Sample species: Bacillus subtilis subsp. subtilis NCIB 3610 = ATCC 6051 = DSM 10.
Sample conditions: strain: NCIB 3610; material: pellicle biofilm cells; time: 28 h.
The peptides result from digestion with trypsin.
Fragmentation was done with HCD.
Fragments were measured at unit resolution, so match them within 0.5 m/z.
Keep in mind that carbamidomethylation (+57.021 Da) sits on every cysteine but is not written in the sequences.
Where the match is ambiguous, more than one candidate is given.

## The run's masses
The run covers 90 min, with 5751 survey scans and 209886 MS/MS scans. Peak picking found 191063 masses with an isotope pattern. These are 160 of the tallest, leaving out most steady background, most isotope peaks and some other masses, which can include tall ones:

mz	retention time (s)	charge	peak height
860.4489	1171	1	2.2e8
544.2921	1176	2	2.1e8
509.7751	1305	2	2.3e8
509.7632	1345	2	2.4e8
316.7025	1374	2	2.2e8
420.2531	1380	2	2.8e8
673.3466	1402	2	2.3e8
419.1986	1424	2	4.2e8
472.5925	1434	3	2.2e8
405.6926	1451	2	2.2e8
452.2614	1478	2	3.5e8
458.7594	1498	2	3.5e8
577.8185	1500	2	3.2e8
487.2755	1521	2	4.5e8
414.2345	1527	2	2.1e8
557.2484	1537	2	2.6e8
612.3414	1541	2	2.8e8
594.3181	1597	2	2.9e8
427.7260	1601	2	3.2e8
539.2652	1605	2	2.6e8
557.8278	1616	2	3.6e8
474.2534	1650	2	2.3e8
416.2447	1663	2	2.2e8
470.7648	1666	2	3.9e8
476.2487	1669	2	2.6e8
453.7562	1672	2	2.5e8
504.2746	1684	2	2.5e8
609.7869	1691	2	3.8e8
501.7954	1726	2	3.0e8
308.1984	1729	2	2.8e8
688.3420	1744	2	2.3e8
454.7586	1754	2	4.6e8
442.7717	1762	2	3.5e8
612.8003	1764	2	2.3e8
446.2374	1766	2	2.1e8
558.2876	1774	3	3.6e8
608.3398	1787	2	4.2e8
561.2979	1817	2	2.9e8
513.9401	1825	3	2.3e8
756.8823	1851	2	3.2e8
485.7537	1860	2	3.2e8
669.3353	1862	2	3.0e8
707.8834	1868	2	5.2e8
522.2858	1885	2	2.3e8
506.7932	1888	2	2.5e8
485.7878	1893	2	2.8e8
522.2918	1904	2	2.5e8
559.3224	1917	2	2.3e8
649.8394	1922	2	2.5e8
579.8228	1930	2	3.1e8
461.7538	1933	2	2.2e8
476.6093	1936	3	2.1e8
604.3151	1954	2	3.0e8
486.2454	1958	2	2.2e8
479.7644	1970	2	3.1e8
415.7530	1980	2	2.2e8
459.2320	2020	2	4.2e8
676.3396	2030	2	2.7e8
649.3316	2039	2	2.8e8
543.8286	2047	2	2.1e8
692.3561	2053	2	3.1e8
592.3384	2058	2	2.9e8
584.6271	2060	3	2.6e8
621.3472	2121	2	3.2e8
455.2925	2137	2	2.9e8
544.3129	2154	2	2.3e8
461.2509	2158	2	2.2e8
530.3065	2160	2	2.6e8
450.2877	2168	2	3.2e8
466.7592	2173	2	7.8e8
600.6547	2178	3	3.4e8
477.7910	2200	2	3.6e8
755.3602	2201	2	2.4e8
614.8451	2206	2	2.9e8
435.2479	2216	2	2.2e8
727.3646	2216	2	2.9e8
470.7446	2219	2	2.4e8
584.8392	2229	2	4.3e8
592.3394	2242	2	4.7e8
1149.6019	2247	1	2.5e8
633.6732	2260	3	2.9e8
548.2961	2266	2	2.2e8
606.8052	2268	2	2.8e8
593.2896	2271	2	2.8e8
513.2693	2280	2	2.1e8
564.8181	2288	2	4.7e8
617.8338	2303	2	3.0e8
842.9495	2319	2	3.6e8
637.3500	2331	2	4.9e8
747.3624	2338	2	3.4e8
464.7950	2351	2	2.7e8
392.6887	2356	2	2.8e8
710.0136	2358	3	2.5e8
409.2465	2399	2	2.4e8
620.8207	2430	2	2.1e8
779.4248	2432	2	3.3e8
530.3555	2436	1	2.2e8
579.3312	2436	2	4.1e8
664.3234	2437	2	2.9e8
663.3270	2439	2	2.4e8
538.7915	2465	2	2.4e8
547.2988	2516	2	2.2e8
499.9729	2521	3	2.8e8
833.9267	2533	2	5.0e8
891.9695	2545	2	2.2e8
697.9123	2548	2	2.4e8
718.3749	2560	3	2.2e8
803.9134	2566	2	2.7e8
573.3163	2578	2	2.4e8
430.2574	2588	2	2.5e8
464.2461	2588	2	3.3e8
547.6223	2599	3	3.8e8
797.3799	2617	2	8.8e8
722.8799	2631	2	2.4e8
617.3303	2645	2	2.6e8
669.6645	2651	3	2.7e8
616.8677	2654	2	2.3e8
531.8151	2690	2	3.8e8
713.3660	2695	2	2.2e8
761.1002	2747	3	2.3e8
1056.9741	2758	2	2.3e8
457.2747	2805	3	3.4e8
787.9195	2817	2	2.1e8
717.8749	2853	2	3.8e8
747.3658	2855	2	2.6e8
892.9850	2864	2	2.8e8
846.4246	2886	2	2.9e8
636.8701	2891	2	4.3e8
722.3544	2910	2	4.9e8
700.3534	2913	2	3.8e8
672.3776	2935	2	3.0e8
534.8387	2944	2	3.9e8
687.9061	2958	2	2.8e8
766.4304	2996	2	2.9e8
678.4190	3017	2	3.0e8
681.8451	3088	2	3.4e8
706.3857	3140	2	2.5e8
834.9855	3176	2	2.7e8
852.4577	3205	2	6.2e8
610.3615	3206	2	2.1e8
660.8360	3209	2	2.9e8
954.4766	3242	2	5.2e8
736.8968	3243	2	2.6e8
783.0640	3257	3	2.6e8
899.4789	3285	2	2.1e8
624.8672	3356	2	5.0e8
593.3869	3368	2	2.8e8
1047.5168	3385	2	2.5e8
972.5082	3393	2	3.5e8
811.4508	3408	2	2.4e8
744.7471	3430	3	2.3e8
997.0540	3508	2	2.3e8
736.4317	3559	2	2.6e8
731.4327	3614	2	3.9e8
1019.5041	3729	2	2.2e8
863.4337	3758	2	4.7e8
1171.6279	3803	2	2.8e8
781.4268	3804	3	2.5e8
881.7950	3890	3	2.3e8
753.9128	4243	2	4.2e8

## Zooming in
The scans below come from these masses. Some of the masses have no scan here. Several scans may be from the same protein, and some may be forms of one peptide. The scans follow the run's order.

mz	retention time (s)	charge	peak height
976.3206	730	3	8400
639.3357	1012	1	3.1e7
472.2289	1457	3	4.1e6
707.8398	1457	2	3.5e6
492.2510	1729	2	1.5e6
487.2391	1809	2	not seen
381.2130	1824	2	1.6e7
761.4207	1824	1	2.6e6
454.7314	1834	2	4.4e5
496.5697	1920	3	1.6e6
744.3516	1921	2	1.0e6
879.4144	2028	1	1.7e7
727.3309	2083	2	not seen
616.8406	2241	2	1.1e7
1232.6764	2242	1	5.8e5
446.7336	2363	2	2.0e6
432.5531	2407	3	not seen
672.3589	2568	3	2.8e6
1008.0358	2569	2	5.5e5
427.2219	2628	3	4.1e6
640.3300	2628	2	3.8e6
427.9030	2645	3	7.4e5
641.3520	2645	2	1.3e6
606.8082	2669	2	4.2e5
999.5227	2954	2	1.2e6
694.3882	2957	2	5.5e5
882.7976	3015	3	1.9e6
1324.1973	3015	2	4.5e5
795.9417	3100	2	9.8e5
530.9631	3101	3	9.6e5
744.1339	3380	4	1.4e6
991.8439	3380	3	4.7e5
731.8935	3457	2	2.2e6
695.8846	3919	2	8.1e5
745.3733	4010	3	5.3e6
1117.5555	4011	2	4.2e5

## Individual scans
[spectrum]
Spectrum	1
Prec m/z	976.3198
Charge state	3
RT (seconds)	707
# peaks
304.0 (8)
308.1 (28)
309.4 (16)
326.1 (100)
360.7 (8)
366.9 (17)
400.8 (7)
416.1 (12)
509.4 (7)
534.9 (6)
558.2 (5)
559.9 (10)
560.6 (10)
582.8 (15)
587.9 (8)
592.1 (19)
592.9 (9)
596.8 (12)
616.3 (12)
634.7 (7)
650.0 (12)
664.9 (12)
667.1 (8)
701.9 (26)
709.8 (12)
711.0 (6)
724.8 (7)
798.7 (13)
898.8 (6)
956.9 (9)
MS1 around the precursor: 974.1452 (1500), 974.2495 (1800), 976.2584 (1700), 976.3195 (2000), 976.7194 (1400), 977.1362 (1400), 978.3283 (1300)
Matched peaks: none made
Proposed peptide: no reliable match

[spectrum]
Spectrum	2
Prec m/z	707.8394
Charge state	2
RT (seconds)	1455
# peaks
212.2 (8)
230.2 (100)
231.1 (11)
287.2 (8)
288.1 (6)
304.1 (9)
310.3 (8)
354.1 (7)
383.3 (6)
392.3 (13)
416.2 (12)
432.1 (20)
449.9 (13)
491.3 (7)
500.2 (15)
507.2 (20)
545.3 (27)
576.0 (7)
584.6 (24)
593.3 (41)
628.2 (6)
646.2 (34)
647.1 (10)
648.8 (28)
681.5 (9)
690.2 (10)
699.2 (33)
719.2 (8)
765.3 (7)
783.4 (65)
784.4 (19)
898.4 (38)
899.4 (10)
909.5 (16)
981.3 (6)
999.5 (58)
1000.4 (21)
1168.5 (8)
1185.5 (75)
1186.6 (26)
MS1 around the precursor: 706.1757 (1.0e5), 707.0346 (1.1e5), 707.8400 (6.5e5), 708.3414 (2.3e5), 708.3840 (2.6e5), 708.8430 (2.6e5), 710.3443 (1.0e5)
Matched peaks: 304.1 -> y2 +ER; 432.1 -> y3 +Q; 545.3 -> y4 +L; 646.2 -> y5 +T; 783.4 -> y6 +H; 392.3 -> y6++; 898.4 -> y7 +D; 449.9 -> y7++; 999.5 -> y8 +T; 1185.5 -> y9 +W; 593.3 -> y9++; 230.2 -> b2 +TQ; 416.2 -> b3 +W; 287.2 -> y2-NH3; 628.2 -> y5-H2O; 765.3 -> y6-H2O; 383.3 -> y6-H2O++; 981.3 -> y8-H2O; 491.3 -> y8-H2O++; 1168.5 -> y9-NH3; 212.2 -> b2-H2O; 500.2 -> b4-NH3; 699.2 -> prec-H2O++; 647.1 -> y5 isotope; 784.4 -> y6 isotope; 899.4 -> y7 isotope; 1000.4 -> y8 isotope; 1186.6 -> y9 isotope
Proposed peptide: TQWTDHTLQER
P(correct): 99%
From: Uncharacterized protein YrdA (yrdA, O07079)

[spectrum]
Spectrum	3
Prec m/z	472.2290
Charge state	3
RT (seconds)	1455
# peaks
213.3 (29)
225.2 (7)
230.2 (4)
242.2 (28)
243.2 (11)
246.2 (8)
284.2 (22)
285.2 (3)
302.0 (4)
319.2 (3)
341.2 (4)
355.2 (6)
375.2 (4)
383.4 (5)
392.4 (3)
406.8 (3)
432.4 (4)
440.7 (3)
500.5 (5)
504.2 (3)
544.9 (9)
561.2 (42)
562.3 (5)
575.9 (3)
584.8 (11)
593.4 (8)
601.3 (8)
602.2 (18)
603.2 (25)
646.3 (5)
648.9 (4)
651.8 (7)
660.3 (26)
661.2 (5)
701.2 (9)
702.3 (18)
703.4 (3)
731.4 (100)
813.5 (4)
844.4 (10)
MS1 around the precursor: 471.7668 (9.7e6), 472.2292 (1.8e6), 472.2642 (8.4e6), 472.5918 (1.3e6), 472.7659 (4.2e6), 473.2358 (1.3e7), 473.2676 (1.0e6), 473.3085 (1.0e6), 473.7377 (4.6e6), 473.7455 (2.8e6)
The same neutral mass as scan 2, at another charge and at about the same time. The peaks in common include that scan's b2, y3, y5, y6++ and y9++.
Matched peaks: 432.4 -> y3 +QER; 646.3 -> y5 +TL; 392.4 -> y6++ +H; 500.5 -> y8++ +TD; 593.4 -> y9++ +W; 230.2 -> b2 +TQ
Proposed peptide: TQWTDHTLQER
P(correct): 90%
From: Uncharacterized protein YrdA (yrdA, O07079)

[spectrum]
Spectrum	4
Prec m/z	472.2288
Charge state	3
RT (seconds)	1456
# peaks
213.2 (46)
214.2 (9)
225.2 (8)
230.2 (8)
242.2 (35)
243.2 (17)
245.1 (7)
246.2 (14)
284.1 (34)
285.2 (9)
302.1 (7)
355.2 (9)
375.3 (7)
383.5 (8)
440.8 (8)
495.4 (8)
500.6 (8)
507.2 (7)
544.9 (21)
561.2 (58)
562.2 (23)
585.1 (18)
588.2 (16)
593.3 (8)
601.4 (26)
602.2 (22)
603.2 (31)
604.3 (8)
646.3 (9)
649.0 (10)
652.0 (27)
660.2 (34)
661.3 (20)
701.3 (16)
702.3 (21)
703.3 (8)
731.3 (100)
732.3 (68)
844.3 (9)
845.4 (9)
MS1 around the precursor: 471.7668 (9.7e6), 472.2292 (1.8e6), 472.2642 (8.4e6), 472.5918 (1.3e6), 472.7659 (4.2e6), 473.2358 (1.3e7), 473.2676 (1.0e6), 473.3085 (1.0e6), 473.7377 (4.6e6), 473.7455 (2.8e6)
The same neutral mass as scan 2, at another charge and at about the same time. Recurring here: scan 2's b2, y5 and y9++.
Matched peaks: 646.3 -> y5; 500.6 -> y8++ +TDH; 593.3 -> y9++ +W; 230.2 -> b2 +TQ; 440.8 -> y7-H2O++
Proposed peptide: TQWTDHTLQER
P(correct): 90%
From: Uncharacterized protein YrdA (yrdA, O07079)

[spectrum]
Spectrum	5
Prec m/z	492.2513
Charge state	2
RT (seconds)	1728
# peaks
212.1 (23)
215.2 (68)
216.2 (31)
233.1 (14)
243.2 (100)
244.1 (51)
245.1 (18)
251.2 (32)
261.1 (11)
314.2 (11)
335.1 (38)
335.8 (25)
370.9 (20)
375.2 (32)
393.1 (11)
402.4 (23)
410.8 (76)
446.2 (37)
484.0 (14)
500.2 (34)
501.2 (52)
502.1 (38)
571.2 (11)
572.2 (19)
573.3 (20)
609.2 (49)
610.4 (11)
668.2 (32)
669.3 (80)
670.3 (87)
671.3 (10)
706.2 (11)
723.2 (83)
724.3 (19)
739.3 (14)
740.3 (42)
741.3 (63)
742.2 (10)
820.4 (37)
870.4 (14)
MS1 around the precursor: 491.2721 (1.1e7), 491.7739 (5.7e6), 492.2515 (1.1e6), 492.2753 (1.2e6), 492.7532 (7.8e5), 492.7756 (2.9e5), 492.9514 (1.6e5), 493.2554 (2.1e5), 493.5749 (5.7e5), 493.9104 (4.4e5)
Matched peaks: 375.2 -> y3 +SLR; 446.2 -> y4 +A; 609.2 -> y5 +Y; 723.2 -> y6 +N; 820.4 -> y7 +P; 410.8 -> y7++; 261.1 -> b2 +YP; 233.1 -> a2; 610.4 -> y5 isotope; 724.3 -> y6 isotope
Proposed peptide: YPNYASLR
P(correct): 99%
From: Uncharacterized protein YyaQ (yyaQ, P37507)

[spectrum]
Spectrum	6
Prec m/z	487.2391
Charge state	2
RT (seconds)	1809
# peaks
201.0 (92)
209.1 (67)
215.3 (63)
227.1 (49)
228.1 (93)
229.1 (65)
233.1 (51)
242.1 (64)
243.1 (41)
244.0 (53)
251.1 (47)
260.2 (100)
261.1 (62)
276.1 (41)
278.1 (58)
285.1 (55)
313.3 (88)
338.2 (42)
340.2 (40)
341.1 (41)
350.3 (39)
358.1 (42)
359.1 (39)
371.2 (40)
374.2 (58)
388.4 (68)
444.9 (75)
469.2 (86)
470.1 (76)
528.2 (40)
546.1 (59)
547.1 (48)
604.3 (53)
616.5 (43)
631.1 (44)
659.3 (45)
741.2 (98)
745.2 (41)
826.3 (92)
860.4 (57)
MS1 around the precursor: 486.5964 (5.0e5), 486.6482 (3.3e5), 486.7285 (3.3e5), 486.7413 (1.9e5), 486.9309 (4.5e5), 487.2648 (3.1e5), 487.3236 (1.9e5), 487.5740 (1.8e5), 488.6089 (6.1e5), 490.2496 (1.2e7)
Matched peaks: none made
Proposed peptide: no confident match

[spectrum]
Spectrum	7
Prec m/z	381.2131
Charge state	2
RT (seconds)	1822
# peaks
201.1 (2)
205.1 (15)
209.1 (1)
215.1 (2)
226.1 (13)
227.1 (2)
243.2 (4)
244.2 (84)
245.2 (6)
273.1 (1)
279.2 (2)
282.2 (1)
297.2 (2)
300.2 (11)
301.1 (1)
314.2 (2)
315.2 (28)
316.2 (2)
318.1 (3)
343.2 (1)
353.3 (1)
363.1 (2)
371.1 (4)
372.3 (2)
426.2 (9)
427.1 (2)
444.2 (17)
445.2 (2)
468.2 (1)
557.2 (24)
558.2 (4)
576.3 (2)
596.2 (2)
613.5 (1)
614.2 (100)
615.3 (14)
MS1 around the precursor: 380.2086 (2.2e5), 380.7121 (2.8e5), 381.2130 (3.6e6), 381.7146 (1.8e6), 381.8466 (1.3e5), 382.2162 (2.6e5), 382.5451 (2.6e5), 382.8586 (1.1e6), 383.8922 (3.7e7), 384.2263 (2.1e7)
Matched peaks: 244.2 -> y2 +PK; 315.2 -> y3 +A; 444.2 -> y4 +E; 557.2 -> y5 +L; 279.2 -> y5++; 614.2 -> y6 +G; 205.1 -> b2 +FG; 318.1 -> b3 +L; 226.1 -> y2-H2O; 426.2 -> y4-H2O; 300.2 -> b3-H2O; 445.2 -> y4 isotope; 558.2 -> y5 isotope
Proposed peptide: FGLEAPK
P(correct): 99%
From: Uncharacterized protein YrdA (yrdA, O07079)

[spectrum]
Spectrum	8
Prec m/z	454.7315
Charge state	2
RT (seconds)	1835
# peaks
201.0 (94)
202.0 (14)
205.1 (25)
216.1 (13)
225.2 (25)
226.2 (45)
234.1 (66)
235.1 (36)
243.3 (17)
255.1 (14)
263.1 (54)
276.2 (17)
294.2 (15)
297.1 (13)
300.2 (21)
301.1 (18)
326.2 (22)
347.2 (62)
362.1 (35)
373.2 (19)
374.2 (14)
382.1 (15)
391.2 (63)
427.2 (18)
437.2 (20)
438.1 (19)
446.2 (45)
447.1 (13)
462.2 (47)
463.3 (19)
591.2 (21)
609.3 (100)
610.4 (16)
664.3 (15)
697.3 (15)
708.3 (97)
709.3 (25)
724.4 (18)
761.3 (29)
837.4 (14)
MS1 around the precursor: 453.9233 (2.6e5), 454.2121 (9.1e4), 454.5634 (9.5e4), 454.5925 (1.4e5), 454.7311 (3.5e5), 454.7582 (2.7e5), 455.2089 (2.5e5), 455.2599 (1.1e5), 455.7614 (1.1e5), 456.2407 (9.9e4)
Compared with scan 7, this peptide measures about 147.04 Da heavier. The peaks in common include scan 7's b2. Shifted by that mass: scan 7's y2 to 391.2 (y3 here), y3 to 462.2 (y4 here), y4 to 591.2 (y5 here), y6 to 761.3 (y7 here).
Matched peaks: 294.2 -> y2 +KM[+15.9949]; 391.2 -> y3 +P; 462.2 -> y4 +A; 591.2 -> y5 +E; 761.3 -> y7 +GL; 205.1 -> b2 +FG; 276.2 -> y2-H2O; 373.2 -> y3-H2O; 300.2 -> b3-H2O; 463.3 -> y4 isotope
Proposed peptide: FGLEAPKM[+15.9949]
P(correct): 99%
From: Uncharacterized protein YrdA (yrdA, O07079)

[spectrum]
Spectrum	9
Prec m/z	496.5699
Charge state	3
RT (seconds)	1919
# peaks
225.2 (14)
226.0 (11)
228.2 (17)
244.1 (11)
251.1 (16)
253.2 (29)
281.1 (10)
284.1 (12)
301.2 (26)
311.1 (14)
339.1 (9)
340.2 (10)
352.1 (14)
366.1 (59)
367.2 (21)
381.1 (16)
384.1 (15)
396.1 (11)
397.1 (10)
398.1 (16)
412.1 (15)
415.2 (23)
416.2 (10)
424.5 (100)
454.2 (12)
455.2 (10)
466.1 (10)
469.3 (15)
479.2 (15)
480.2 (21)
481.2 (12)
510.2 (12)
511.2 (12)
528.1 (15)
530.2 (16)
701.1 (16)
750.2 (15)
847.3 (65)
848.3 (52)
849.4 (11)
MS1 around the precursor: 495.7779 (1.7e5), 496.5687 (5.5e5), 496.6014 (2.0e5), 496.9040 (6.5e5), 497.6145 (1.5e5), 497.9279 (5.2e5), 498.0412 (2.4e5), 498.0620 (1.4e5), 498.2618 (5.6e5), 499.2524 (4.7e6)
Matched peaks: 530.2 -> y4; 750.2 -> y6 +GY; 847.3 -> y7 +P; 424.5 -> y7++; 301.2 -> b3 +NGE; 415.2 -> b4 +N; 528.1 -> b5 +I; 244.1 -> y2-H2O; 284.1 -> b3-NH3; 510.2 -> b5-H2O; 511.2 -> b5-NH3; 398.1 -> b8++ or b4-NH3
Proposed peptide: NGENILPGYHMDK
P(correct): 99%
From: Uncharacterized protein YyaQ (yyaQ, P37507)

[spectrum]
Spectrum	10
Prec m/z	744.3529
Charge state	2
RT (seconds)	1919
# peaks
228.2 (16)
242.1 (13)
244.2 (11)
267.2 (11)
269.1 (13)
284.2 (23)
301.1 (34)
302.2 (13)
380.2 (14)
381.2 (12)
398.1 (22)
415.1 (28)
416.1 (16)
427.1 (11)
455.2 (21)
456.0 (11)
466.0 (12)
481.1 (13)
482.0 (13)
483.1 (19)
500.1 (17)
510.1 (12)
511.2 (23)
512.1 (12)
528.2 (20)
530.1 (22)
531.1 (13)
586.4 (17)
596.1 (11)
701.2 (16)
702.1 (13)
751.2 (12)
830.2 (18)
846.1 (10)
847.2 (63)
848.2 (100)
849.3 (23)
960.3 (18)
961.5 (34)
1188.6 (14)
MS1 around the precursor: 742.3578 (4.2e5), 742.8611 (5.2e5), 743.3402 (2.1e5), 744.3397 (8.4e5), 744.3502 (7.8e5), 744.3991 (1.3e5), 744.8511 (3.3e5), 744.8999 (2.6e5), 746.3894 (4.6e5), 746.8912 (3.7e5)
Same neutral mass as scan 9, at another charge and at about the same time. Shared peaks include that scan's b3, b4, b5, y4 and y7.
Matched peaks: 530.1 -> y4; 847.2 -> y7 +PGY; 960.3 -> y8 +L; 301.1 -> b3 +NGE; 415.1 -> b4 +N; 528.2 -> b5 +I; 830.2 -> y7-NH3; 284.2 -> b3-NH3; 398.1 -> b4-NH3; 510.1 -> b5-H2O; 511.2 -> b5-NH3; 500.1 -> a5
Proposed peptide: NGENILPGYHMDK
P(correct): 90%
From: Uncharacterized protein YyaQ (yyaQ, P37507)

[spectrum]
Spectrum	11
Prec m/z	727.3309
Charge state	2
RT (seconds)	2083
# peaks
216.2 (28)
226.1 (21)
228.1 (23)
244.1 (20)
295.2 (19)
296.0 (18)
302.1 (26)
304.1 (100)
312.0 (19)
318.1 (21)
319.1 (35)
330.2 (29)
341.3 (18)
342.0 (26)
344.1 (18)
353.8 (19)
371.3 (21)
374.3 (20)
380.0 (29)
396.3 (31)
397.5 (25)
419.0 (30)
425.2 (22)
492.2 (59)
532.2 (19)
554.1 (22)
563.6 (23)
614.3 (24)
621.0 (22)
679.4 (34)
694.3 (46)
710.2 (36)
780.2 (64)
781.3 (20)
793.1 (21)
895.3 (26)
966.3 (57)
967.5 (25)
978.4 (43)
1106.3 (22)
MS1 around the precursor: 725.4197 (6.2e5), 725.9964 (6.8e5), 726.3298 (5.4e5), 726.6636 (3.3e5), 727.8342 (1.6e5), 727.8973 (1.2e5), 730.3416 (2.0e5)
Matched peaks: none made
Proposed peptide: unidentified

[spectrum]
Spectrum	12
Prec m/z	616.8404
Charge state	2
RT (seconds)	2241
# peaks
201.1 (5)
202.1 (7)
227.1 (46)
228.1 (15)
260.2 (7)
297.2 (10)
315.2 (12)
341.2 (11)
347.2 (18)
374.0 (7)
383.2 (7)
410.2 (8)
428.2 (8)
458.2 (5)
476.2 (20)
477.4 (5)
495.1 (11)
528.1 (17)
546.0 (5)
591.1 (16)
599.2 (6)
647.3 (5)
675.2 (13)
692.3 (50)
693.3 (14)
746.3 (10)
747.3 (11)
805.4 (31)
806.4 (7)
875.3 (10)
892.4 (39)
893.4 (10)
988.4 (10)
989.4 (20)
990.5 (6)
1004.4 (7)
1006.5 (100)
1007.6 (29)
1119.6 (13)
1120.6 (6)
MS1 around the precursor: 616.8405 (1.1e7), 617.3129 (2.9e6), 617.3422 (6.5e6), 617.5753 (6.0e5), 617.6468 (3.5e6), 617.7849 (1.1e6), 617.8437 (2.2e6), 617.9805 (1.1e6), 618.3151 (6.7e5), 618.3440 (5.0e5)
Matched peaks: 260.2 -> y2 +LK; 347.2 -> y3 +S; 476.2 -> y4 +E; 591.1 -> y5 +D; 692.3 -> y6 +T; 805.4 -> y7 +L; 892.4 -> y8 +S; 1006.5 -> y9 +N; 1119.6 -> y10 +L; 227.1 -> b2 +LL; 341.2 -> b3 +N; 428.2 -> b4 +S; 458.2 -> y4-H2O; 675.2 -> y6-NH3; 875.3 -> y8-NH3; 988.4 -> y9-H2O; 989.4 -> y9-NH3; 410.2 -> b4-H2O; 477.4 -> y4 isotope; 693.3 -> y6 isotope; 806.4 -> y7 isotope; 893.4 -> y8 isotope; 990.5 -> y9-NH3 isotope; 1007.6 -> y9 isotope; 1120.6 -> y10 isotope
Proposed peptide: LLNSLTDESLK
P(correct): 99%
From: Uncharacterized protein YrdA (yrdA, O07079)

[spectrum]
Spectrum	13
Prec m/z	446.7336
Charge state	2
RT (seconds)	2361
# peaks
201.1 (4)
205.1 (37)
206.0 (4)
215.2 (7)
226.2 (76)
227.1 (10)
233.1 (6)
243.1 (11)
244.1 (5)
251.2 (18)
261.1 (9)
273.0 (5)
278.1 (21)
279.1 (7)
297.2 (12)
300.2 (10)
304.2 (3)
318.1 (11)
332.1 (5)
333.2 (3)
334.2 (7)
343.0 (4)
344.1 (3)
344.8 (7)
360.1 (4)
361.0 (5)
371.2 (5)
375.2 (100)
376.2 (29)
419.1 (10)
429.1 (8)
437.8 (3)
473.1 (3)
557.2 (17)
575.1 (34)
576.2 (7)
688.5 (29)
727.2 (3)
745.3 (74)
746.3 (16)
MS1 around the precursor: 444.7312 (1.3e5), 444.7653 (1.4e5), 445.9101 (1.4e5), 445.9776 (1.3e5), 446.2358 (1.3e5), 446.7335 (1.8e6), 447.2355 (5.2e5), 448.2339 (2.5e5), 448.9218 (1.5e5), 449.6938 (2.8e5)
Relative to scan 8, the neutral mass is about 16.00 Da lighter. Shared peaks include that scan's b2. Shifted by that mass: scan 8's y2 to 278.1, y3 to 375.2, y5 to 575.1, y7 to 745.3.
Matched peaks: 278.1 -> y2 +KM; 375.2 -> y3 +P; 575.1 -> y5 +EA; 688.5 -> y6 +L; 344.8 -> y6++; 745.3 -> y7 +G; 205.1 -> b2 +FG; 318.1 -> b3 +L; 261.1 -> y2-NH3; 557.2 -> y5-H2O; 300.2 -> b3-H2O; 419.1 -> a4; 437.8 -> prec-H2O++; 376.2 -> y3 isotope; 576.2 -> y5 isotope; 746.3 -> y7 isotope
Proposed peptide: FGLEAPKM
P(correct): 99%
From: Uncharacterized protein YrdA (yrdA, O07079)

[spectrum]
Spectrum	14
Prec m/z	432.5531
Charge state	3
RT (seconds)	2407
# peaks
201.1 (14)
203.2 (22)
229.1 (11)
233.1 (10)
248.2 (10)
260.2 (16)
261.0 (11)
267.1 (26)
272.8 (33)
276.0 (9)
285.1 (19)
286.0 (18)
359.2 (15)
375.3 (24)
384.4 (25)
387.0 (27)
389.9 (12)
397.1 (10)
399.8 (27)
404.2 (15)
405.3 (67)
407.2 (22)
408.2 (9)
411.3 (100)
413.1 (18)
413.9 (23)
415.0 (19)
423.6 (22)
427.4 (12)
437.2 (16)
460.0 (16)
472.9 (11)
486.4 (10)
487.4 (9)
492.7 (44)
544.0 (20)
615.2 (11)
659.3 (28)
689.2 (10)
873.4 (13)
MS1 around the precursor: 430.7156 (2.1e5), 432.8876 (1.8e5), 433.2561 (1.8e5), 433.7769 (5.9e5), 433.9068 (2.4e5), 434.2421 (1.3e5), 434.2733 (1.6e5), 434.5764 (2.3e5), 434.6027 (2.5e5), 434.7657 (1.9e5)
Matched peaks: 260.2 -> y2 +LK; 407.2 -> y3 +F; 272.8 -> y4++ +H; 659.3 -> y5 +D; 387.0 -> y6++ +L; 873.4 -> y7 +T; 437.2 -> y7++; 267.1 -> a2
Proposed peptide: M[+15.9949]FQTLDHFLK
P(correct): 99%
From: Uncharacterized protein YrdA (yrdA, O07079)

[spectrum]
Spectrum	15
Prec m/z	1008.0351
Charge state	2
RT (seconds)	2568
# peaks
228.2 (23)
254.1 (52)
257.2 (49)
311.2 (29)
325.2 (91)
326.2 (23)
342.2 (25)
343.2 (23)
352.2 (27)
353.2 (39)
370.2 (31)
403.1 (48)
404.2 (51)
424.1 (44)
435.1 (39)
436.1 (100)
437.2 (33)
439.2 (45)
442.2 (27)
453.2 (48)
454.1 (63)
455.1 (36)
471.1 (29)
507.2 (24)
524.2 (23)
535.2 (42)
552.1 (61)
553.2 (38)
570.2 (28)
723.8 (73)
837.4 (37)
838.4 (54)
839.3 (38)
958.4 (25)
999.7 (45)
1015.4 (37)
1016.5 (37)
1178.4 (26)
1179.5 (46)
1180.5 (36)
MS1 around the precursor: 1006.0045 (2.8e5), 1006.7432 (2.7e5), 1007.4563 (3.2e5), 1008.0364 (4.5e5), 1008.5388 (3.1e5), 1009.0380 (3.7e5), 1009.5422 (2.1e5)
Matched peaks: 404.2 -> y3 +WAK; 958.4 -> y8; 1015.4 -> y9 +G; 1178.4 -> y10 +Y; 257.2 -> b3 +QAG; 370.2 -> b4 +L; 471.1 -> b5 +T; 570.2 -> b6 +V; 837.4 -> b9 +PGI; 352.2 -> b4-H2O; 353.2 -> b4-NH3; 453.2 -> b5-H2O; 454.1 -> b5-NH3; 552.1 -> b6-H2O; 342.2 -> a4
Proposed peptide: QAGLTVPGIYGPAKEEWAK
P(correct): 90%
From: Uncharacterized protein YrdA (yrdA, O07079)

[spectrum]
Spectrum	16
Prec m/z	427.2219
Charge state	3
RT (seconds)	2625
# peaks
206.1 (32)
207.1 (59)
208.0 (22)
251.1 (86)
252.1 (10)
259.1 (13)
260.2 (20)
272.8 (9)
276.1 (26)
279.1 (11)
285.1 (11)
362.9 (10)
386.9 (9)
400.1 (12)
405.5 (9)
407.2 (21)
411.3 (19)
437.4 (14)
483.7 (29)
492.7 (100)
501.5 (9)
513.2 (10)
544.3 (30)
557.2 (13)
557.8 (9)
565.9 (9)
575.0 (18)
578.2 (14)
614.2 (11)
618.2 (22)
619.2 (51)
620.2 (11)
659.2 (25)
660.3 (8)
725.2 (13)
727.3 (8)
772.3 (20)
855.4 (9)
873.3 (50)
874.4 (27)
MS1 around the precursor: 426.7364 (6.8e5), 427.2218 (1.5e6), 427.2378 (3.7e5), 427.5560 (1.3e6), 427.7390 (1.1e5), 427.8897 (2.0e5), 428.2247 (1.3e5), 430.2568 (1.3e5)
Relative to scan 14, this peptide measures about 15.99 Da lighter. Recurring here: scan 14's y2, y4++, y5 and y6++.
Matched peaks: 260.2 -> y2 +LK; 544.3 -> y4 +HF; 272.8 -> y4++; 659.2 -> y5 +D; 772.3 -> y6 +L; 386.9 -> y6++; 501.5 -> y8++ +QT; 575.0 -> y9++ +F; 279.1 -> b2 +MF; 565.9 -> y9-H2O++; 251.1 -> a2; 407.2 -> y3 or b3; 437.4 -> y7++ or b7++; 855.4 -> b7-H2O or y7-H2O; 873.3 -> y7 or b7; 660.3 -> y5 isotope
Proposed peptide: MFQTLDHFLK
P(correct): 99%
From: Uncharacterized protein YrdA (yrdA, O07079)

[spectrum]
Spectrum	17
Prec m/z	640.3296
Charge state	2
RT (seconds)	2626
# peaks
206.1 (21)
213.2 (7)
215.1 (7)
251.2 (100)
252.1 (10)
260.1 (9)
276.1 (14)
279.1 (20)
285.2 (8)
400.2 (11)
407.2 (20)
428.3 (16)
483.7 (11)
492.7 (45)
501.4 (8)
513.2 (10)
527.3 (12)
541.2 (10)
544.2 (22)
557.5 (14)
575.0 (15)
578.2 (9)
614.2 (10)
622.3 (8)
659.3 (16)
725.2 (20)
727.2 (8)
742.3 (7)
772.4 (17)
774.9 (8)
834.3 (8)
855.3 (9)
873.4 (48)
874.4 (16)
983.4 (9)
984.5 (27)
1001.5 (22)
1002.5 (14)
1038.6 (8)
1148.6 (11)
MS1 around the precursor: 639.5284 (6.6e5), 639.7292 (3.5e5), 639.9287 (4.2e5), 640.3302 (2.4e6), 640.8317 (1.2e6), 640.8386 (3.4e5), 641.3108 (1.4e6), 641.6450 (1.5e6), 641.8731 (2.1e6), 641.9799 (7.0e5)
The same neutral mass as scan 16, in a different charge state and at about the same time. Shared peaks include that scan's b2, y2, y4, y5, y6, y8++ and y9++.
Matched peaks: 260.1 -> y2 +LK; 544.2 -> y4 +HF; 659.3 -> y5 +D; 772.4 -> y6 +L; 873.4 -> y7 +T; 1001.5 -> y8 +Q; 501.4 -> y8++; 1148.6 -> y9 +F; 575.0 -> y9++; 279.1 -> b2 +MF; 527.3 -> y4-NH3; 984.5 -> y8-NH3; 492.7 -> y8-H2O++; 855.3 -> b7-H2O; 251.2 -> a2; 407.2 -> y3 or b3; 428.3 -> y7-H2O++ or b7-H2O++; 874.4 -> y7 isotope; 1002.5 -> y8 isotope
Proposed peptide: MFQTLDHFLK
P(correct): 99%
From: Uncharacterized protein YrdA (yrdA, O07079)

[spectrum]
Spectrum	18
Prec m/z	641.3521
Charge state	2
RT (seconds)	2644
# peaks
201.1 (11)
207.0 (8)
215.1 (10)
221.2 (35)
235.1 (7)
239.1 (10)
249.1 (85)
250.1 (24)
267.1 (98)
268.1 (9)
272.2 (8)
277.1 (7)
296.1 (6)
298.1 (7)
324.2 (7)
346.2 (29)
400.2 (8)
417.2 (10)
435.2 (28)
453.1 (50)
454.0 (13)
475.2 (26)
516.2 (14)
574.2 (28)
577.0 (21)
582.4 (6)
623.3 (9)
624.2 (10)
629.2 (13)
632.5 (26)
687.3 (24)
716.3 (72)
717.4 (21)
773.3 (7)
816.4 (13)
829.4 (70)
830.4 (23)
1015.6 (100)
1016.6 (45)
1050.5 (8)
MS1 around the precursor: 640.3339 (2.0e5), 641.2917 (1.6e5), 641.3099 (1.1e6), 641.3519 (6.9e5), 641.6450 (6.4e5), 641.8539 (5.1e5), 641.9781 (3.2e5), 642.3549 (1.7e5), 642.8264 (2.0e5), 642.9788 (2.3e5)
Matched peaks: 417.2 -> y3 +LER; 516.2 -> y4 +V; 716.3 -> y6 +SI; 829.4 -> y7 +I; 1015.6 -> y8 +W; 577.0 -> y9++ +H; 267.1 -> b2 +EH; 453.1 -> b3 +W; 400.2 -> y3-NH3; 249.1 -> b2-H2O; 435.2 -> b3-H2O; 239.1 -> a2; 632.5 -> prec-H2O++; 454.0 -> b3 isotope; 717.4 -> y6 isotope; 830.4 -> y7 isotope; 1016.6 -> y8 isotope
Proposed peptide: EHWISIVLER
P(correct): 99%
From: Uncharacterized protein YyaQ (yyaQ, P37507)

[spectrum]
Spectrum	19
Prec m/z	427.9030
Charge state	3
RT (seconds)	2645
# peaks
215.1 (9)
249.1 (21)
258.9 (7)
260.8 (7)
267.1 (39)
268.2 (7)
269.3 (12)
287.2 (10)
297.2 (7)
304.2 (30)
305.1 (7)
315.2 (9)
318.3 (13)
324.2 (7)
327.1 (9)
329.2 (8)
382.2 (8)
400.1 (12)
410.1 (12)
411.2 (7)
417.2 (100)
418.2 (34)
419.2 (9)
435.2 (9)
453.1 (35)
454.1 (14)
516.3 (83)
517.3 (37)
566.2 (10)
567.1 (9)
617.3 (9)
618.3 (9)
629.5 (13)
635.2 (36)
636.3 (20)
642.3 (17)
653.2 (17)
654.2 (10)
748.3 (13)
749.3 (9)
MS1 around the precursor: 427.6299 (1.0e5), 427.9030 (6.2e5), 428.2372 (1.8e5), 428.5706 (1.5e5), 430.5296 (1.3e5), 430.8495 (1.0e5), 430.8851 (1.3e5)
The same neutral mass as scan 18, at another charge and at about the same time. The peaks in common include scan 18's b2, b3, y3 and y4.
Matched peaks: 304.2 -> y2 +ER; 417.2 -> y3 +L; 516.3 -> y4 +V; 258.9 -> y4++; 629.5 -> y5 +I; 315.2 -> y5++; 267.1 -> b2 +EH; 453.1 -> b3 +W; 566.2 -> b4 +I; 653.2 -> b5 +S; 327.1 -> b5++; 287.2 -> y2-NH3; 400.1 -> y3-NH3; 249.1 -> b2-H2O; 435.2 -> b3-H2O; 318.3 -> b5-H2O++; 748.3 -> b6-H2O; 418.2 -> y3 isotope; 454.1 -> b3 isotope; 517.3 -> y4 isotope
Proposed peptide: EHWISIVLER
P(correct): 99%
From: Uncharacterized protein YyaQ (yyaQ, P37507)

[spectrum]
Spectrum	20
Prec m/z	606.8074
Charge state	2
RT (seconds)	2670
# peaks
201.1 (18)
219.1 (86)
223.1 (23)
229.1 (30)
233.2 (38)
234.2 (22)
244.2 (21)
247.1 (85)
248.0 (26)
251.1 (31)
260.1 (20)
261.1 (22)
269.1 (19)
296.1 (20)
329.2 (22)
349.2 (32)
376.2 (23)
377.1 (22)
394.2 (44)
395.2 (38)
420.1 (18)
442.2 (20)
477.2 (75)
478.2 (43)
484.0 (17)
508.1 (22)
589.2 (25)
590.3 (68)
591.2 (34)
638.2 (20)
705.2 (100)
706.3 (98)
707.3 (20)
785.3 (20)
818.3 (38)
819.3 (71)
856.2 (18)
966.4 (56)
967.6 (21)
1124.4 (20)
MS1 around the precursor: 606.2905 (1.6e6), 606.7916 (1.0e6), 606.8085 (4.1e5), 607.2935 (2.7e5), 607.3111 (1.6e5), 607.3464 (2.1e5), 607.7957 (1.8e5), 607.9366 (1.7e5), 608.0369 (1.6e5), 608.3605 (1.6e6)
Matched peaks: 349.2 -> y3 +AMK; 420.1 -> y4 +A; 638.2 -> y6 +FA; 785.3 -> y7 +F; 856.2 -> y8 +A; 229.1 -> b2 +ID; 260.1 -> y2-H2O; 261.1 -> y2-NH3; 201.1 -> a2; 329.2 -> a3
Proposed peptide: IDQAFFAAAMK
P(correct): 99%
From: Uncharacterized HTH-type transcriptional regulator YdcH (ydcH, P96625)

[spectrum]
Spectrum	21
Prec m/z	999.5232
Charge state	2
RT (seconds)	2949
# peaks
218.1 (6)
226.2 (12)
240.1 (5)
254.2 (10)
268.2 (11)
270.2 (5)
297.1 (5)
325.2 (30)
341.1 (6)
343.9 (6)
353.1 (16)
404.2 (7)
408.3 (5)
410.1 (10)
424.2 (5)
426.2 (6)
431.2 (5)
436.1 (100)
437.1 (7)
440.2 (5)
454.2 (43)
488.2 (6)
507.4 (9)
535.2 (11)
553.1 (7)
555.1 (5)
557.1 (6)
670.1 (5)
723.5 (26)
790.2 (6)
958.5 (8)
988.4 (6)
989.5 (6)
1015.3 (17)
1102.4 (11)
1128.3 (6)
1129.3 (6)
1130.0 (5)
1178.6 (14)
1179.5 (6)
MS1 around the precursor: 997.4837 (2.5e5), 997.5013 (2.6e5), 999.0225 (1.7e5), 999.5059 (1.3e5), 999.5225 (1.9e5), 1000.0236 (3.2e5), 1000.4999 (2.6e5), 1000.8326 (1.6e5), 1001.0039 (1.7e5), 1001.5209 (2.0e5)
Against scan 15, the neutral mass is about 17.02 Da lighter. Recurring here: that scan's y3, y8, y9 and y10. Shifted by that mass: that scan's b3 to 240.1, b4 to 353.1, b5 to 454.2, b6 to 553.1.
Matched peaks: 218.1 -> y2 +AK; 404.2 -> y3 +W; 958.5 -> y8; 1015.3 -> y9 +G; 1178.6 -> y10 +Y; 723.5 -> y13++ +PGI; 240.1 -> b3 +[-17.0265]-QAG; 353.1 -> b4 +L; 454.2 -> b5 +T; 553.1 -> b6 +V; 436.1 -> b5-H2O; 535.2 -> b6-H2O; 325.2 -> a4; 426.2 -> a5; 1179.5 -> y10 isotope
Proposed peptide: [-17.0265]-QAGLTVPGIYGPAKEEWAK
P(correct): 99%
From: Uncharacterized protein YrdA (yrdA, O07079)

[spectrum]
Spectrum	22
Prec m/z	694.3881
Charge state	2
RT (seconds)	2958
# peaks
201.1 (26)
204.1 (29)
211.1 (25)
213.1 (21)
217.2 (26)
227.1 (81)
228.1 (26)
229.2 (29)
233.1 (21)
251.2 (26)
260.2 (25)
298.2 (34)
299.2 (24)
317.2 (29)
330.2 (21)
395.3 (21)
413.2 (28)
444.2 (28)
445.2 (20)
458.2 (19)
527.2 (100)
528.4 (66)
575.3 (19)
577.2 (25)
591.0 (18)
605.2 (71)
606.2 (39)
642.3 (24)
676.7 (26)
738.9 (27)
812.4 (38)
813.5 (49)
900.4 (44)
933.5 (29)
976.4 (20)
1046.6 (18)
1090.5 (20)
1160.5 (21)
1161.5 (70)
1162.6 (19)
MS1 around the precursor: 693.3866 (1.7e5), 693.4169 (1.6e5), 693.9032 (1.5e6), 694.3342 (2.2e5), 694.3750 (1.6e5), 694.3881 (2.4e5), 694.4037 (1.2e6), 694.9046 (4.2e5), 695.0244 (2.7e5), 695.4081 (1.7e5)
Matched peaks: 933.5 -> y9; 1046.6 -> y10 +L; 229.2 -> b2 +EV; 211.1 -> b2-H2O; 201.1 -> a2
Proposed peptide: EVLLSLTEIGGEK
P(correct): 90%
From: Uncharacterized HTH-type transcriptional regulator YdcH (ydcH, P96625)

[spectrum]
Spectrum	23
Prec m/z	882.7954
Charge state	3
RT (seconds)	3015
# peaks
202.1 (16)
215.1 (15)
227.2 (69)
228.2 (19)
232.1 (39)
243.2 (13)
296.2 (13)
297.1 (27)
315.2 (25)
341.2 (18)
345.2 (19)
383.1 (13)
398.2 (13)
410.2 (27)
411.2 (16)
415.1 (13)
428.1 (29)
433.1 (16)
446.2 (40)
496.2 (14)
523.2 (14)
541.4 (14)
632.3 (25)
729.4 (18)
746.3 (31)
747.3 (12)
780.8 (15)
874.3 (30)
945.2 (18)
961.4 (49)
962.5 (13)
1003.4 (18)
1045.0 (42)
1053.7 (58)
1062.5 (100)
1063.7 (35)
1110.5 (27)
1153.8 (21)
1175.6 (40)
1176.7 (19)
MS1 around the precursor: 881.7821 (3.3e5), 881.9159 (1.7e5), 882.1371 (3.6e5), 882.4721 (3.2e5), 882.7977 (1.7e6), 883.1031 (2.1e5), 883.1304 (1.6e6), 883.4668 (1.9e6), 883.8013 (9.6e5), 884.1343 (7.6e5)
Compared with scan 12, this peptide measures about 1413.70 Da heavier. Recurring here: that scan's b2, b3 and b4.
Matched peaks: 232.1 -> y2 +GR; 345.2 -> y3 +L; 446.2 -> y4 +T; 632.3 -> y5 +W; 746.3 -> y6 +N; 874.3 -> y7 +Q; 961.4 -> y8 +S; 1062.5 -> y9 +T; 1175.6 -> y10 +I; 780.8 -> y13++ +KQE; 1003.4 -> y17++; 1053.7 -> y18++ +T; 1110.5 -> y19++ +L; 1153.8 -> y20++ +S; 227.2 -> b2 +LL; 341.2 -> b3 +N; 428.1 -> b4 +S; 541.4 -> b5 +L; 215.1 -> y2-NH3; 410.2 -> b4-H2O; 747.3 -> y6 isotope; 962.5 -> y8 isotope; 1063.7 -> y9 isotope; 1176.7 -> y10 isotope
Proposed peptide: LLNSLTDESLKQEITSQNWTLGR
P(correct): 99%
From: Uncharacterized protein YrdA (yrdA, O07079)

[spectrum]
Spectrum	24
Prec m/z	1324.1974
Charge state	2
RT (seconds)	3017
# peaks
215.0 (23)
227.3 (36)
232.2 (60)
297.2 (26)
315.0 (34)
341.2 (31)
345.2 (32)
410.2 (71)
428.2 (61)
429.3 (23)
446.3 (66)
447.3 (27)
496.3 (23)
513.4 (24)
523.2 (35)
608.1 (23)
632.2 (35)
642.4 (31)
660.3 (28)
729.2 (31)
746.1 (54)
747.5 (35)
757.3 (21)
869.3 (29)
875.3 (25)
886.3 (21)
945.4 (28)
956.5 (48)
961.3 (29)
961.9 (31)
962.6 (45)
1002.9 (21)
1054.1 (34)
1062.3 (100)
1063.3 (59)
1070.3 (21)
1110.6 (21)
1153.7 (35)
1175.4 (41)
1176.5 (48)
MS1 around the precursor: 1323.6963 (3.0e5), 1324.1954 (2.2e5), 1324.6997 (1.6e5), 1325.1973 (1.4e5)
Matched peaks: 232.2 -> y2 +GR; 345.2 -> y3 +L; 446.3 -> y4 +T; 632.2 -> y5 +W; 746.1 -> y6 +N; 961.3 -> y8 +SQ; 1062.3 -> y9 +T; 1175.4 -> y10 +I; 1002.9 -> y17++; 1153.7 -> y20++ +SLT; 227.3 -> b2 +LL; 341.2 -> b3 +N; 428.2 -> b4 +S; 642.4 -> b6 +LT; 757.3 -> b7 +D; 886.3 -> b8 +E; 608.1 -> b11++ +SLK; 215.0 -> y2-NH3; 410.2 -> b4-H2O; 523.2 -> b5-H2O; 869.3 -> b8-NH3; 956.5 -> b9-NH3; 513.4 -> a5; 945.4 -> a9 or y16++; 429.3 -> b4 isotope; 447.3 -> y4 isotope; 1063.3 -> y9 isotope
Proposed peptide: LLNSLTDESLKQEITSQNWTLGR via the M+1 peak
P(correct): 90%
From: Uncharacterized protein YrdA (yrdA, O07079)

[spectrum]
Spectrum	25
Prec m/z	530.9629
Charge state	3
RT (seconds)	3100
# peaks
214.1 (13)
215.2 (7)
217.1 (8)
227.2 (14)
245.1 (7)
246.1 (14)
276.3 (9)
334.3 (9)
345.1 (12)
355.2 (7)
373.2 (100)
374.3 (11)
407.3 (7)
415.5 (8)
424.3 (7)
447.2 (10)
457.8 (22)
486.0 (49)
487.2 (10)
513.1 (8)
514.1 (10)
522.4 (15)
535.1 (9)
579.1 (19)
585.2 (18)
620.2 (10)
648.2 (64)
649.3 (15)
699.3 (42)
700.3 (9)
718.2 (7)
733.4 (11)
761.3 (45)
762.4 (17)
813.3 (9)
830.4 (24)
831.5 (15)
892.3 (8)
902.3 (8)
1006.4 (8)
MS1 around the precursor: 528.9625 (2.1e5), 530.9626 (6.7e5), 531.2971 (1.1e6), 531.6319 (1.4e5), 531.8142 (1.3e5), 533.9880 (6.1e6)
Matched peaks: 276.3 -> y2 +EK; 373.2 -> y3 +P; 486.0 -> y4 +L; 585.2 -> y5 +V; 699.3 -> y6 +N; 830.4 -> y7 +M; 415.5 -> y7++; 535.1 -> b4; 648.2 -> b5 +L; 761.3 -> b6 +I; 892.3 -> b7 +M; 447.2 -> b7++; 1006.4 -> b8 +N; 355.2 -> y3-H2O; 813.3 -> y7-NH3; 620.2 -> a5; 374.3 -> y3 isotope; 487.2 -> y4 isotope; 649.3 -> b5 isotope; 700.3 -> y6 isotope; 762.4 -> b6 isotope; 831.5 -> y7 isotope
Proposed peptide: KWYGLIMNVLPEK
P(correct): 99%
From: Uncharacterized protein YyaQ (yyaQ, P37507)

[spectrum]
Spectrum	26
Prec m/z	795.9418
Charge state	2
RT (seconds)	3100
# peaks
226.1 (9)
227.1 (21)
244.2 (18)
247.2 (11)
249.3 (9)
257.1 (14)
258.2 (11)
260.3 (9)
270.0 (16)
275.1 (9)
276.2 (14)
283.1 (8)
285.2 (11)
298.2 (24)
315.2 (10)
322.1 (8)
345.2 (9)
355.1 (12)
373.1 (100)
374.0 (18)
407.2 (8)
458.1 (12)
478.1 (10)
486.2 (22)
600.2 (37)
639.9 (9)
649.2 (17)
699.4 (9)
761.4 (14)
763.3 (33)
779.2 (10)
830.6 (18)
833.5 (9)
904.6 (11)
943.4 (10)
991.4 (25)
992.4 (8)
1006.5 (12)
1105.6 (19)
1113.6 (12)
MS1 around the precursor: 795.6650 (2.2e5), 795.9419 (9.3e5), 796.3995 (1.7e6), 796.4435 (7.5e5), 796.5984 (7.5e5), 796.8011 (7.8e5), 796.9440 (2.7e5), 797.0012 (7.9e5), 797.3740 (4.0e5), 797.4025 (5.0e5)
The same neutral mass as scan 25, at another charge and at about the same time. Recurring here: scan 25's b6, b8, y2, y3, y4, y6 and y7.
Matched peaks: 276.2 -> y2 +EK; 373.1 -> y3 +P; 486.2 -> y4 +L; 699.4 -> y6 +NV; 830.6 -> y7 +M; 943.4 -> y8 +I; 1113.6 -> y10 +GL; 315.2 -> b2 +KW; 478.1 -> b3 +Y; 761.4 -> b6 +GLI; 1006.5 -> b8 +MN; 1105.6 -> b9 +V; 355.1 -> y3-H2O; 298.2 -> b2-NH3; 374.0 -> y3 isotope
Proposed peptide: KWYGLIMNVLPEK
P(correct): 99%
From: Uncharacterized protein YyaQ (yyaQ, P37507)

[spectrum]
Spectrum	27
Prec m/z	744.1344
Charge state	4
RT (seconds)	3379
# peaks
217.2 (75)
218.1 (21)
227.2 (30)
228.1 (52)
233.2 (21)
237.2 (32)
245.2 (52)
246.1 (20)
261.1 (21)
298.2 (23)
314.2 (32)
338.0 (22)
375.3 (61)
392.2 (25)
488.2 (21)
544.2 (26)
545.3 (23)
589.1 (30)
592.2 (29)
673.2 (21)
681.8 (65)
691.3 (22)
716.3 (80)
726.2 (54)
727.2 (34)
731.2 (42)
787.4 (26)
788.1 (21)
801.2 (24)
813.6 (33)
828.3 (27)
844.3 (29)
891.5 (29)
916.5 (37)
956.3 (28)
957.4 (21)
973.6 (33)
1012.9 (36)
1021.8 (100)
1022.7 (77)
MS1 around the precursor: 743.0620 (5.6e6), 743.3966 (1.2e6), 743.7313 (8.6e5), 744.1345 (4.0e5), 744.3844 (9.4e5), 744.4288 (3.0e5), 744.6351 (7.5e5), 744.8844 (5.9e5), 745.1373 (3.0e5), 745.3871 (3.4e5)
Matched peaks: 691.3 -> y5; 828.3 -> y6 +H; 956.3 -> y7 +Q; 787.4 -> y12++; 844.3 -> y13++ +L; 1021.8 -> y17++; 228.1 -> b2 +IN; 375.3 -> b3 +F; 488.2 -> b4 +I; 801.2 -> b7 +GQQ; 592.2 -> y14+++ or y9++; 673.2 -> b6 or y5-H2O; 916.5 -> y15++ or y23+++; 957.4 -> y7 isotope
Proposed peptide: INFIGQQMPNGSLLMFLIQHQNHHR
P(correct): 99%
From: Uncharacterized protein YrdA (yrdA, O07079)

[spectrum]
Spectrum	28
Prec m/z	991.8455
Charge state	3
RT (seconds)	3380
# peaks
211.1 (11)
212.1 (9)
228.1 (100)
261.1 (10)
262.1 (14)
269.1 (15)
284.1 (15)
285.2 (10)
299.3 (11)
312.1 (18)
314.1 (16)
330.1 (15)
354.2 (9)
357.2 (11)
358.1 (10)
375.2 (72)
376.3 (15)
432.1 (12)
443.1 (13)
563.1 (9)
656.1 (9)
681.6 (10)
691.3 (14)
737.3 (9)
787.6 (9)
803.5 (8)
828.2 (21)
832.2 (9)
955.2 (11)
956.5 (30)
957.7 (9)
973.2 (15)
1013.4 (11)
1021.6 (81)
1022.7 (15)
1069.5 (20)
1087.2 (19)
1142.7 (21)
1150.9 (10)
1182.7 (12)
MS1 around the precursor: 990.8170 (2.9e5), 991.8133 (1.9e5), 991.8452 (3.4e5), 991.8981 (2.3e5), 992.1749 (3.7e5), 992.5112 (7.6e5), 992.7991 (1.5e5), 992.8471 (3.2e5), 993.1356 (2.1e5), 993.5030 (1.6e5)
The same neutral mass as scan 27, at another charge and at about the same time. Recurring here: scan 27's b2, b3, y5, y7, y12++ and y17++.
Matched peaks: 312.1 -> y2 +HR; 691.3 -> y5 +QNH; 956.5 -> y7 +QH; 1069.5 -> y8 +I; 1182.7 -> y9 +L; 787.6 -> y12++ +LMF; 973.2 -> y16++; 1021.6 -> y17++ +P; 681.6 -> y17+++; 1087.2 -> y18++ +M; 1150.9 -> y19++ +Q; 228.1 -> b2 +IN; 375.2 -> b3 +F; 211.1 -> b2-NH3; 357.2 -> b3-H2O; 563.1 -> y4 or y13+++; 376.3 -> b3 isotope
Proposed peptide: INFIGQQMPNGSLLMFLIQHQNHHR
P(correct): 99%
From: Uncharacterized protein YrdA (yrdA, O07079)

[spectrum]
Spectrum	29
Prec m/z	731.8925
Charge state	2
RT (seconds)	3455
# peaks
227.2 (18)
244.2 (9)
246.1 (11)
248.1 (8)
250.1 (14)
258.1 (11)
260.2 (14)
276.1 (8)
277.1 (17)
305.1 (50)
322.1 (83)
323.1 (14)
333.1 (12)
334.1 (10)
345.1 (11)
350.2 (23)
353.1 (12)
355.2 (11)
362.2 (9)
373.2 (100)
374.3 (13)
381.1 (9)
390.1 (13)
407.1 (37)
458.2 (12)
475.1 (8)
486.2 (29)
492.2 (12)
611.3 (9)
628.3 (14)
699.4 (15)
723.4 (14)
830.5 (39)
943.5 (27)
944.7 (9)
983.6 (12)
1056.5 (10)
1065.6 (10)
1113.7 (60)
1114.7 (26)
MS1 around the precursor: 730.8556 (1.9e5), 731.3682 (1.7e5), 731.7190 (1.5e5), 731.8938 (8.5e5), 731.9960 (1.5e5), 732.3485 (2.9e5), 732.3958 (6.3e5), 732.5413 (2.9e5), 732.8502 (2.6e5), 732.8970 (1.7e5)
Compared with scan 25, this peptide measures about 128.10 Da lighter. Shared peaks include that scan's y2, y3, y4, y6 and y7. Shifted by that mass: that scan's b4 to 407.1 (b3 here).
Matched peaks: 276.1 -> y2 +EK; 373.2 -> y3 +P; 486.2 -> y4 +L; 699.4 -> y6 +NV; 830.5 -> y7 +M; 943.5 -> y8 +I; 1056.5 -> y9 +L; 1113.7 -> y10 +G; 350.2 -> b2 +WY; 407.1 -> b3 +G; 258.1 -> y2-H2O; 355.2 -> y3-H2O; 333.1 -> b2-NH3; 390.1 -> b3-NH3; 322.1 -> a2; 492.2 -> a4; 374.3 -> y3 isotope; 1114.7 -> y10 isotope
Proposed peptide: WYGLIMNVLPEK
P(correct): 99%
From: Uncharacterized protein YyaQ (yyaQ, P37507)

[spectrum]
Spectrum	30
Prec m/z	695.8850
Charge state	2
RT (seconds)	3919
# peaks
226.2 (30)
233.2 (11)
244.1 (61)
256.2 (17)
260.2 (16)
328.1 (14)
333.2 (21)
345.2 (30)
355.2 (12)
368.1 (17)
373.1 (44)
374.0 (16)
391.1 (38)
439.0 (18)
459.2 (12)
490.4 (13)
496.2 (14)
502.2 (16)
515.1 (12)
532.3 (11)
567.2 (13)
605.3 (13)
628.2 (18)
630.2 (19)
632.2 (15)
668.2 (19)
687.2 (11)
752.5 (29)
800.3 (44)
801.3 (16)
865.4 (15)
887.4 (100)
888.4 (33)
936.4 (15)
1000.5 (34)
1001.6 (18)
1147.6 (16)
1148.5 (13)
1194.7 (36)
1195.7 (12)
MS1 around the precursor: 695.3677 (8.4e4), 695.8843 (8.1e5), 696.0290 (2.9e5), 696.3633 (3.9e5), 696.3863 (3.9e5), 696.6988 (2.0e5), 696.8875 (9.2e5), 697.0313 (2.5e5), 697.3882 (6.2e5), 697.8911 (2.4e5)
Matched peaks: 260.2 -> y2 +LK; 373.1 -> y3 +L; 502.2 -> y4 +E; 800.3 -> y7 +GLQ; 887.4 -> y8 +S; 1000.5 -> y9 +L; 1147.6 -> y10 +F; 244.1 -> b2 +EN; 391.1 -> b3 +F; 355.2 -> y3-H2O; 630.2 -> b6-H2O or y5; 801.3 -> y7 isotope; 888.4 -> y8 isotope; 1001.6 -> y9 isotope; 1148.5 -> y10 isotope
Proposed peptide: ENFLSGLQELLK
P(correct): 99%
From: Uncharacterized HTH-type transcriptional regulator YdcH (ydcH, P96625)

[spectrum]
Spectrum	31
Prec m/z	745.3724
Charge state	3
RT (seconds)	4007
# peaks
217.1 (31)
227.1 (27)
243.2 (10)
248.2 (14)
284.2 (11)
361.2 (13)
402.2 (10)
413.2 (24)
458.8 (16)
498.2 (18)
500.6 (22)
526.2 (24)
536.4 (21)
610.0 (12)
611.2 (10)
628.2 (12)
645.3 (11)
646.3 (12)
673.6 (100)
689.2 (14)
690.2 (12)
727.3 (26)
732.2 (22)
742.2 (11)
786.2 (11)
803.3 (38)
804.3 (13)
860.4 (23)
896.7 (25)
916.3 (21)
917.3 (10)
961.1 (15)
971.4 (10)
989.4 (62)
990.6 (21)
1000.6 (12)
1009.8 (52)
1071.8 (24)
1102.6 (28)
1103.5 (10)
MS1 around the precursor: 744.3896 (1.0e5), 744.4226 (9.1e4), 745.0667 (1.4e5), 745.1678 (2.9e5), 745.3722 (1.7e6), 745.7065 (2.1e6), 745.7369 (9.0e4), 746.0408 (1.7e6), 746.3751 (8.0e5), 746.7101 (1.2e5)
Matched peaks: 248.2 -> y2 +TK; 361.2 -> y3 +L; 498.2 -> y4 +H; 645.3 -> y5 +F; 732.2 -> y6 +S; 860.4 -> y7 +Q; 989.4 -> y8 +E; 1102.6 -> y9 +I; 803.3 -> y13++; 896.7 -> y15++ +GE; 961.1 -> y16++ +E; 1009.8 -> y17++ +P; 673.6 -> y17+++; 217.1 -> b2 +TD; 742.2 -> b7; 971.4 -> y8-H2O; 1000.6 -> y17-H2O++; 990.6 -> y8 isotope; 1103.5 -> y9 isotope
Proposed peptide: TDPEGEIYNLIEQSFHLTK
P(correct): 99%
From: Uncharacterized protein YyaQ (yyaQ, P37507)

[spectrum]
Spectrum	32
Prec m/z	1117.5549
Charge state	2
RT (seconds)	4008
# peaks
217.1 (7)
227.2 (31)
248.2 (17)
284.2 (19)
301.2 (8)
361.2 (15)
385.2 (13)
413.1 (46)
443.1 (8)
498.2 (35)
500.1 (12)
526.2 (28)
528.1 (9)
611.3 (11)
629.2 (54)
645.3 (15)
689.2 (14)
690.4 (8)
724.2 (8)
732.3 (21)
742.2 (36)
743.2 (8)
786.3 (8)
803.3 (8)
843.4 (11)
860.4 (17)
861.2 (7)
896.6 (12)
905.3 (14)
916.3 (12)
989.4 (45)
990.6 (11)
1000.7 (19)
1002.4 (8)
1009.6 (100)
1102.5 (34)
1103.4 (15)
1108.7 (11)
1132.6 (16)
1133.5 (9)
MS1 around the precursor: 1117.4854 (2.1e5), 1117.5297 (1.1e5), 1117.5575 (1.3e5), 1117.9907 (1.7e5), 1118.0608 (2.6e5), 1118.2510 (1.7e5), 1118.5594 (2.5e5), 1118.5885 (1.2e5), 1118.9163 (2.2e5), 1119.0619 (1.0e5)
Same neutral mass as scan 31, at another charge and at about the same time. Shared peaks include that scan's y4, y5, y6, y7, y8, y9, y15++ and y17++.
Matched peaks: 248.2 -> y2 +TK; 361.2 -> y3 +L; 498.2 -> y4 +H; 645.3 -> y5 +F; 732.3 -> y6 +S; 860.4 -> y7 +Q; 989.4 -> y8 +E; 1102.5 -> y9 +I; 896.6 -> y15++; 1009.6 -> y17++ +PE; 217.1 -> b2 +TD; 443.1 -> b4 +PE; 500.1 -> b5 +G; 629.2 -> b6 +E; 742.2 -> b7 +I; 905.3 -> b8 +Y; 843.4 -> y7-NH3; 1000.7 -> y17-H2O++; 611.3 -> b6-H2O; 724.2 -> b7-H2O; 1002.4 -> b9-NH3; 1108.7 -> prec-H2O++; 743.2 -> b7 isotope; 861.2 -> y7 isotope; 990.6 -> y8 isotope; 1103.4 -> y9 isotope
Proposed peptide: TDPEGEIYNLIEQSFHLTK
P(correct): 99%
From: Uncharacterized protein YyaQ (yyaQ, P37507)

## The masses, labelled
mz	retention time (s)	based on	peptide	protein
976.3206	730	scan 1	unknown	-
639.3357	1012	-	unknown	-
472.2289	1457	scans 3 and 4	TQWTDHTLQER	yrdA
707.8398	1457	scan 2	TQWTDHTLQER	yrdA
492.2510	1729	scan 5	YPNYASLR	yyaQ
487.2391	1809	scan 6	unknown	-
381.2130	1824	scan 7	FGLEAPK	yrdA
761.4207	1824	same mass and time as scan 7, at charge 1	FGLEAPK	yrdA
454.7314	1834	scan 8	FGLEAPKM[+15.9949]	yrdA
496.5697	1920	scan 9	NGENILPGYHMDK	yyaQ
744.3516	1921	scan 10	NGENILPGYHMDK	yyaQ
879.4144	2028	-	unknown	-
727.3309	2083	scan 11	unknown	-
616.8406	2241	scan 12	LLNSLTDESLK	yrdA
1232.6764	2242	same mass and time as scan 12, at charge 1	LLNSLTDESLK	yrdA
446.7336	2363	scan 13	FGLEAPKM	yrdA
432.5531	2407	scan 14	M[+15.9949]FQTLDHFLK	yrdA
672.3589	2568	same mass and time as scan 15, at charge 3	QAGLTVPGIYGPAKEEWAK	yrdA
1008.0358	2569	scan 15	QAGLTVPGIYGPAKEEWAK	yrdA
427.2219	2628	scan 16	MFQTLDHFLK	yrdA
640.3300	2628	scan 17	MFQTLDHFLK	yrdA
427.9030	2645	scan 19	EHWISIVLER	yyaQ
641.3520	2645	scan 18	EHWISIVLER	yyaQ
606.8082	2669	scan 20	IDQAFFAAAMK	ydcH
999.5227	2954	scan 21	[-17.0265]-QAGLTVPGIYGPAKEEWAK	yrdA
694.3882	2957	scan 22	EVLLSLTEIGGEK	ydcH
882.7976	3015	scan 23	LLNSLTDESLKQEITSQNWTLGR	yrdA
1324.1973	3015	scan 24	LLNSLTDESLKQEITSQNWTLGR via the M+1 peak	yrdA
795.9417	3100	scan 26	KWYGLIMNVLPEK	yyaQ
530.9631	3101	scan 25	KWYGLIMNVLPEK	yyaQ
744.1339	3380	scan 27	INFIGQQMPNGSLLMFLIQHQNHHR	yrdA
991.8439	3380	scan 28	INFIGQQMPNGSLLMFLIQHQNHHR	yrdA
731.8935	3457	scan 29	WYGLIMNVLPEK	yyaQ
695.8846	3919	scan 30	ENFLSGLQELLK	ydcH
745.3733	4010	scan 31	TDPEGEIYNLIEQSFHLTK	yyaQ
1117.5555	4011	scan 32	TDPEGEIYNLIEQSFHLTK	yyaQ

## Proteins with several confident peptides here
- Scans 2, 3, 4, 7, 8, 12, 13, 14, 15, 16, 17, 21, 23, 24, 27 and 28: 8 peptides of Uncharacterized protein YrdA (yrdA, O07079). These scans cover residues 1-10, 22-44, 97-132 and 141-167 of its 167 residues.
- Scans 5, 9, 10, 18, 19, 25, 26, 29, 31 and 32: 6 peptides of Uncharacterized protein YyaQ (yyaQ, P37507). These scans cover residues 26-33, 39-51 and 77-118 of its 118 residues.
- Scans 20, 22 and 30: 3 peptides of Uncharacterized HTH-type transcriptional regulator YdcH (ydcH, P96625). These scans cover residues 99-111, 122-132 and 134-145 of its 147 residues.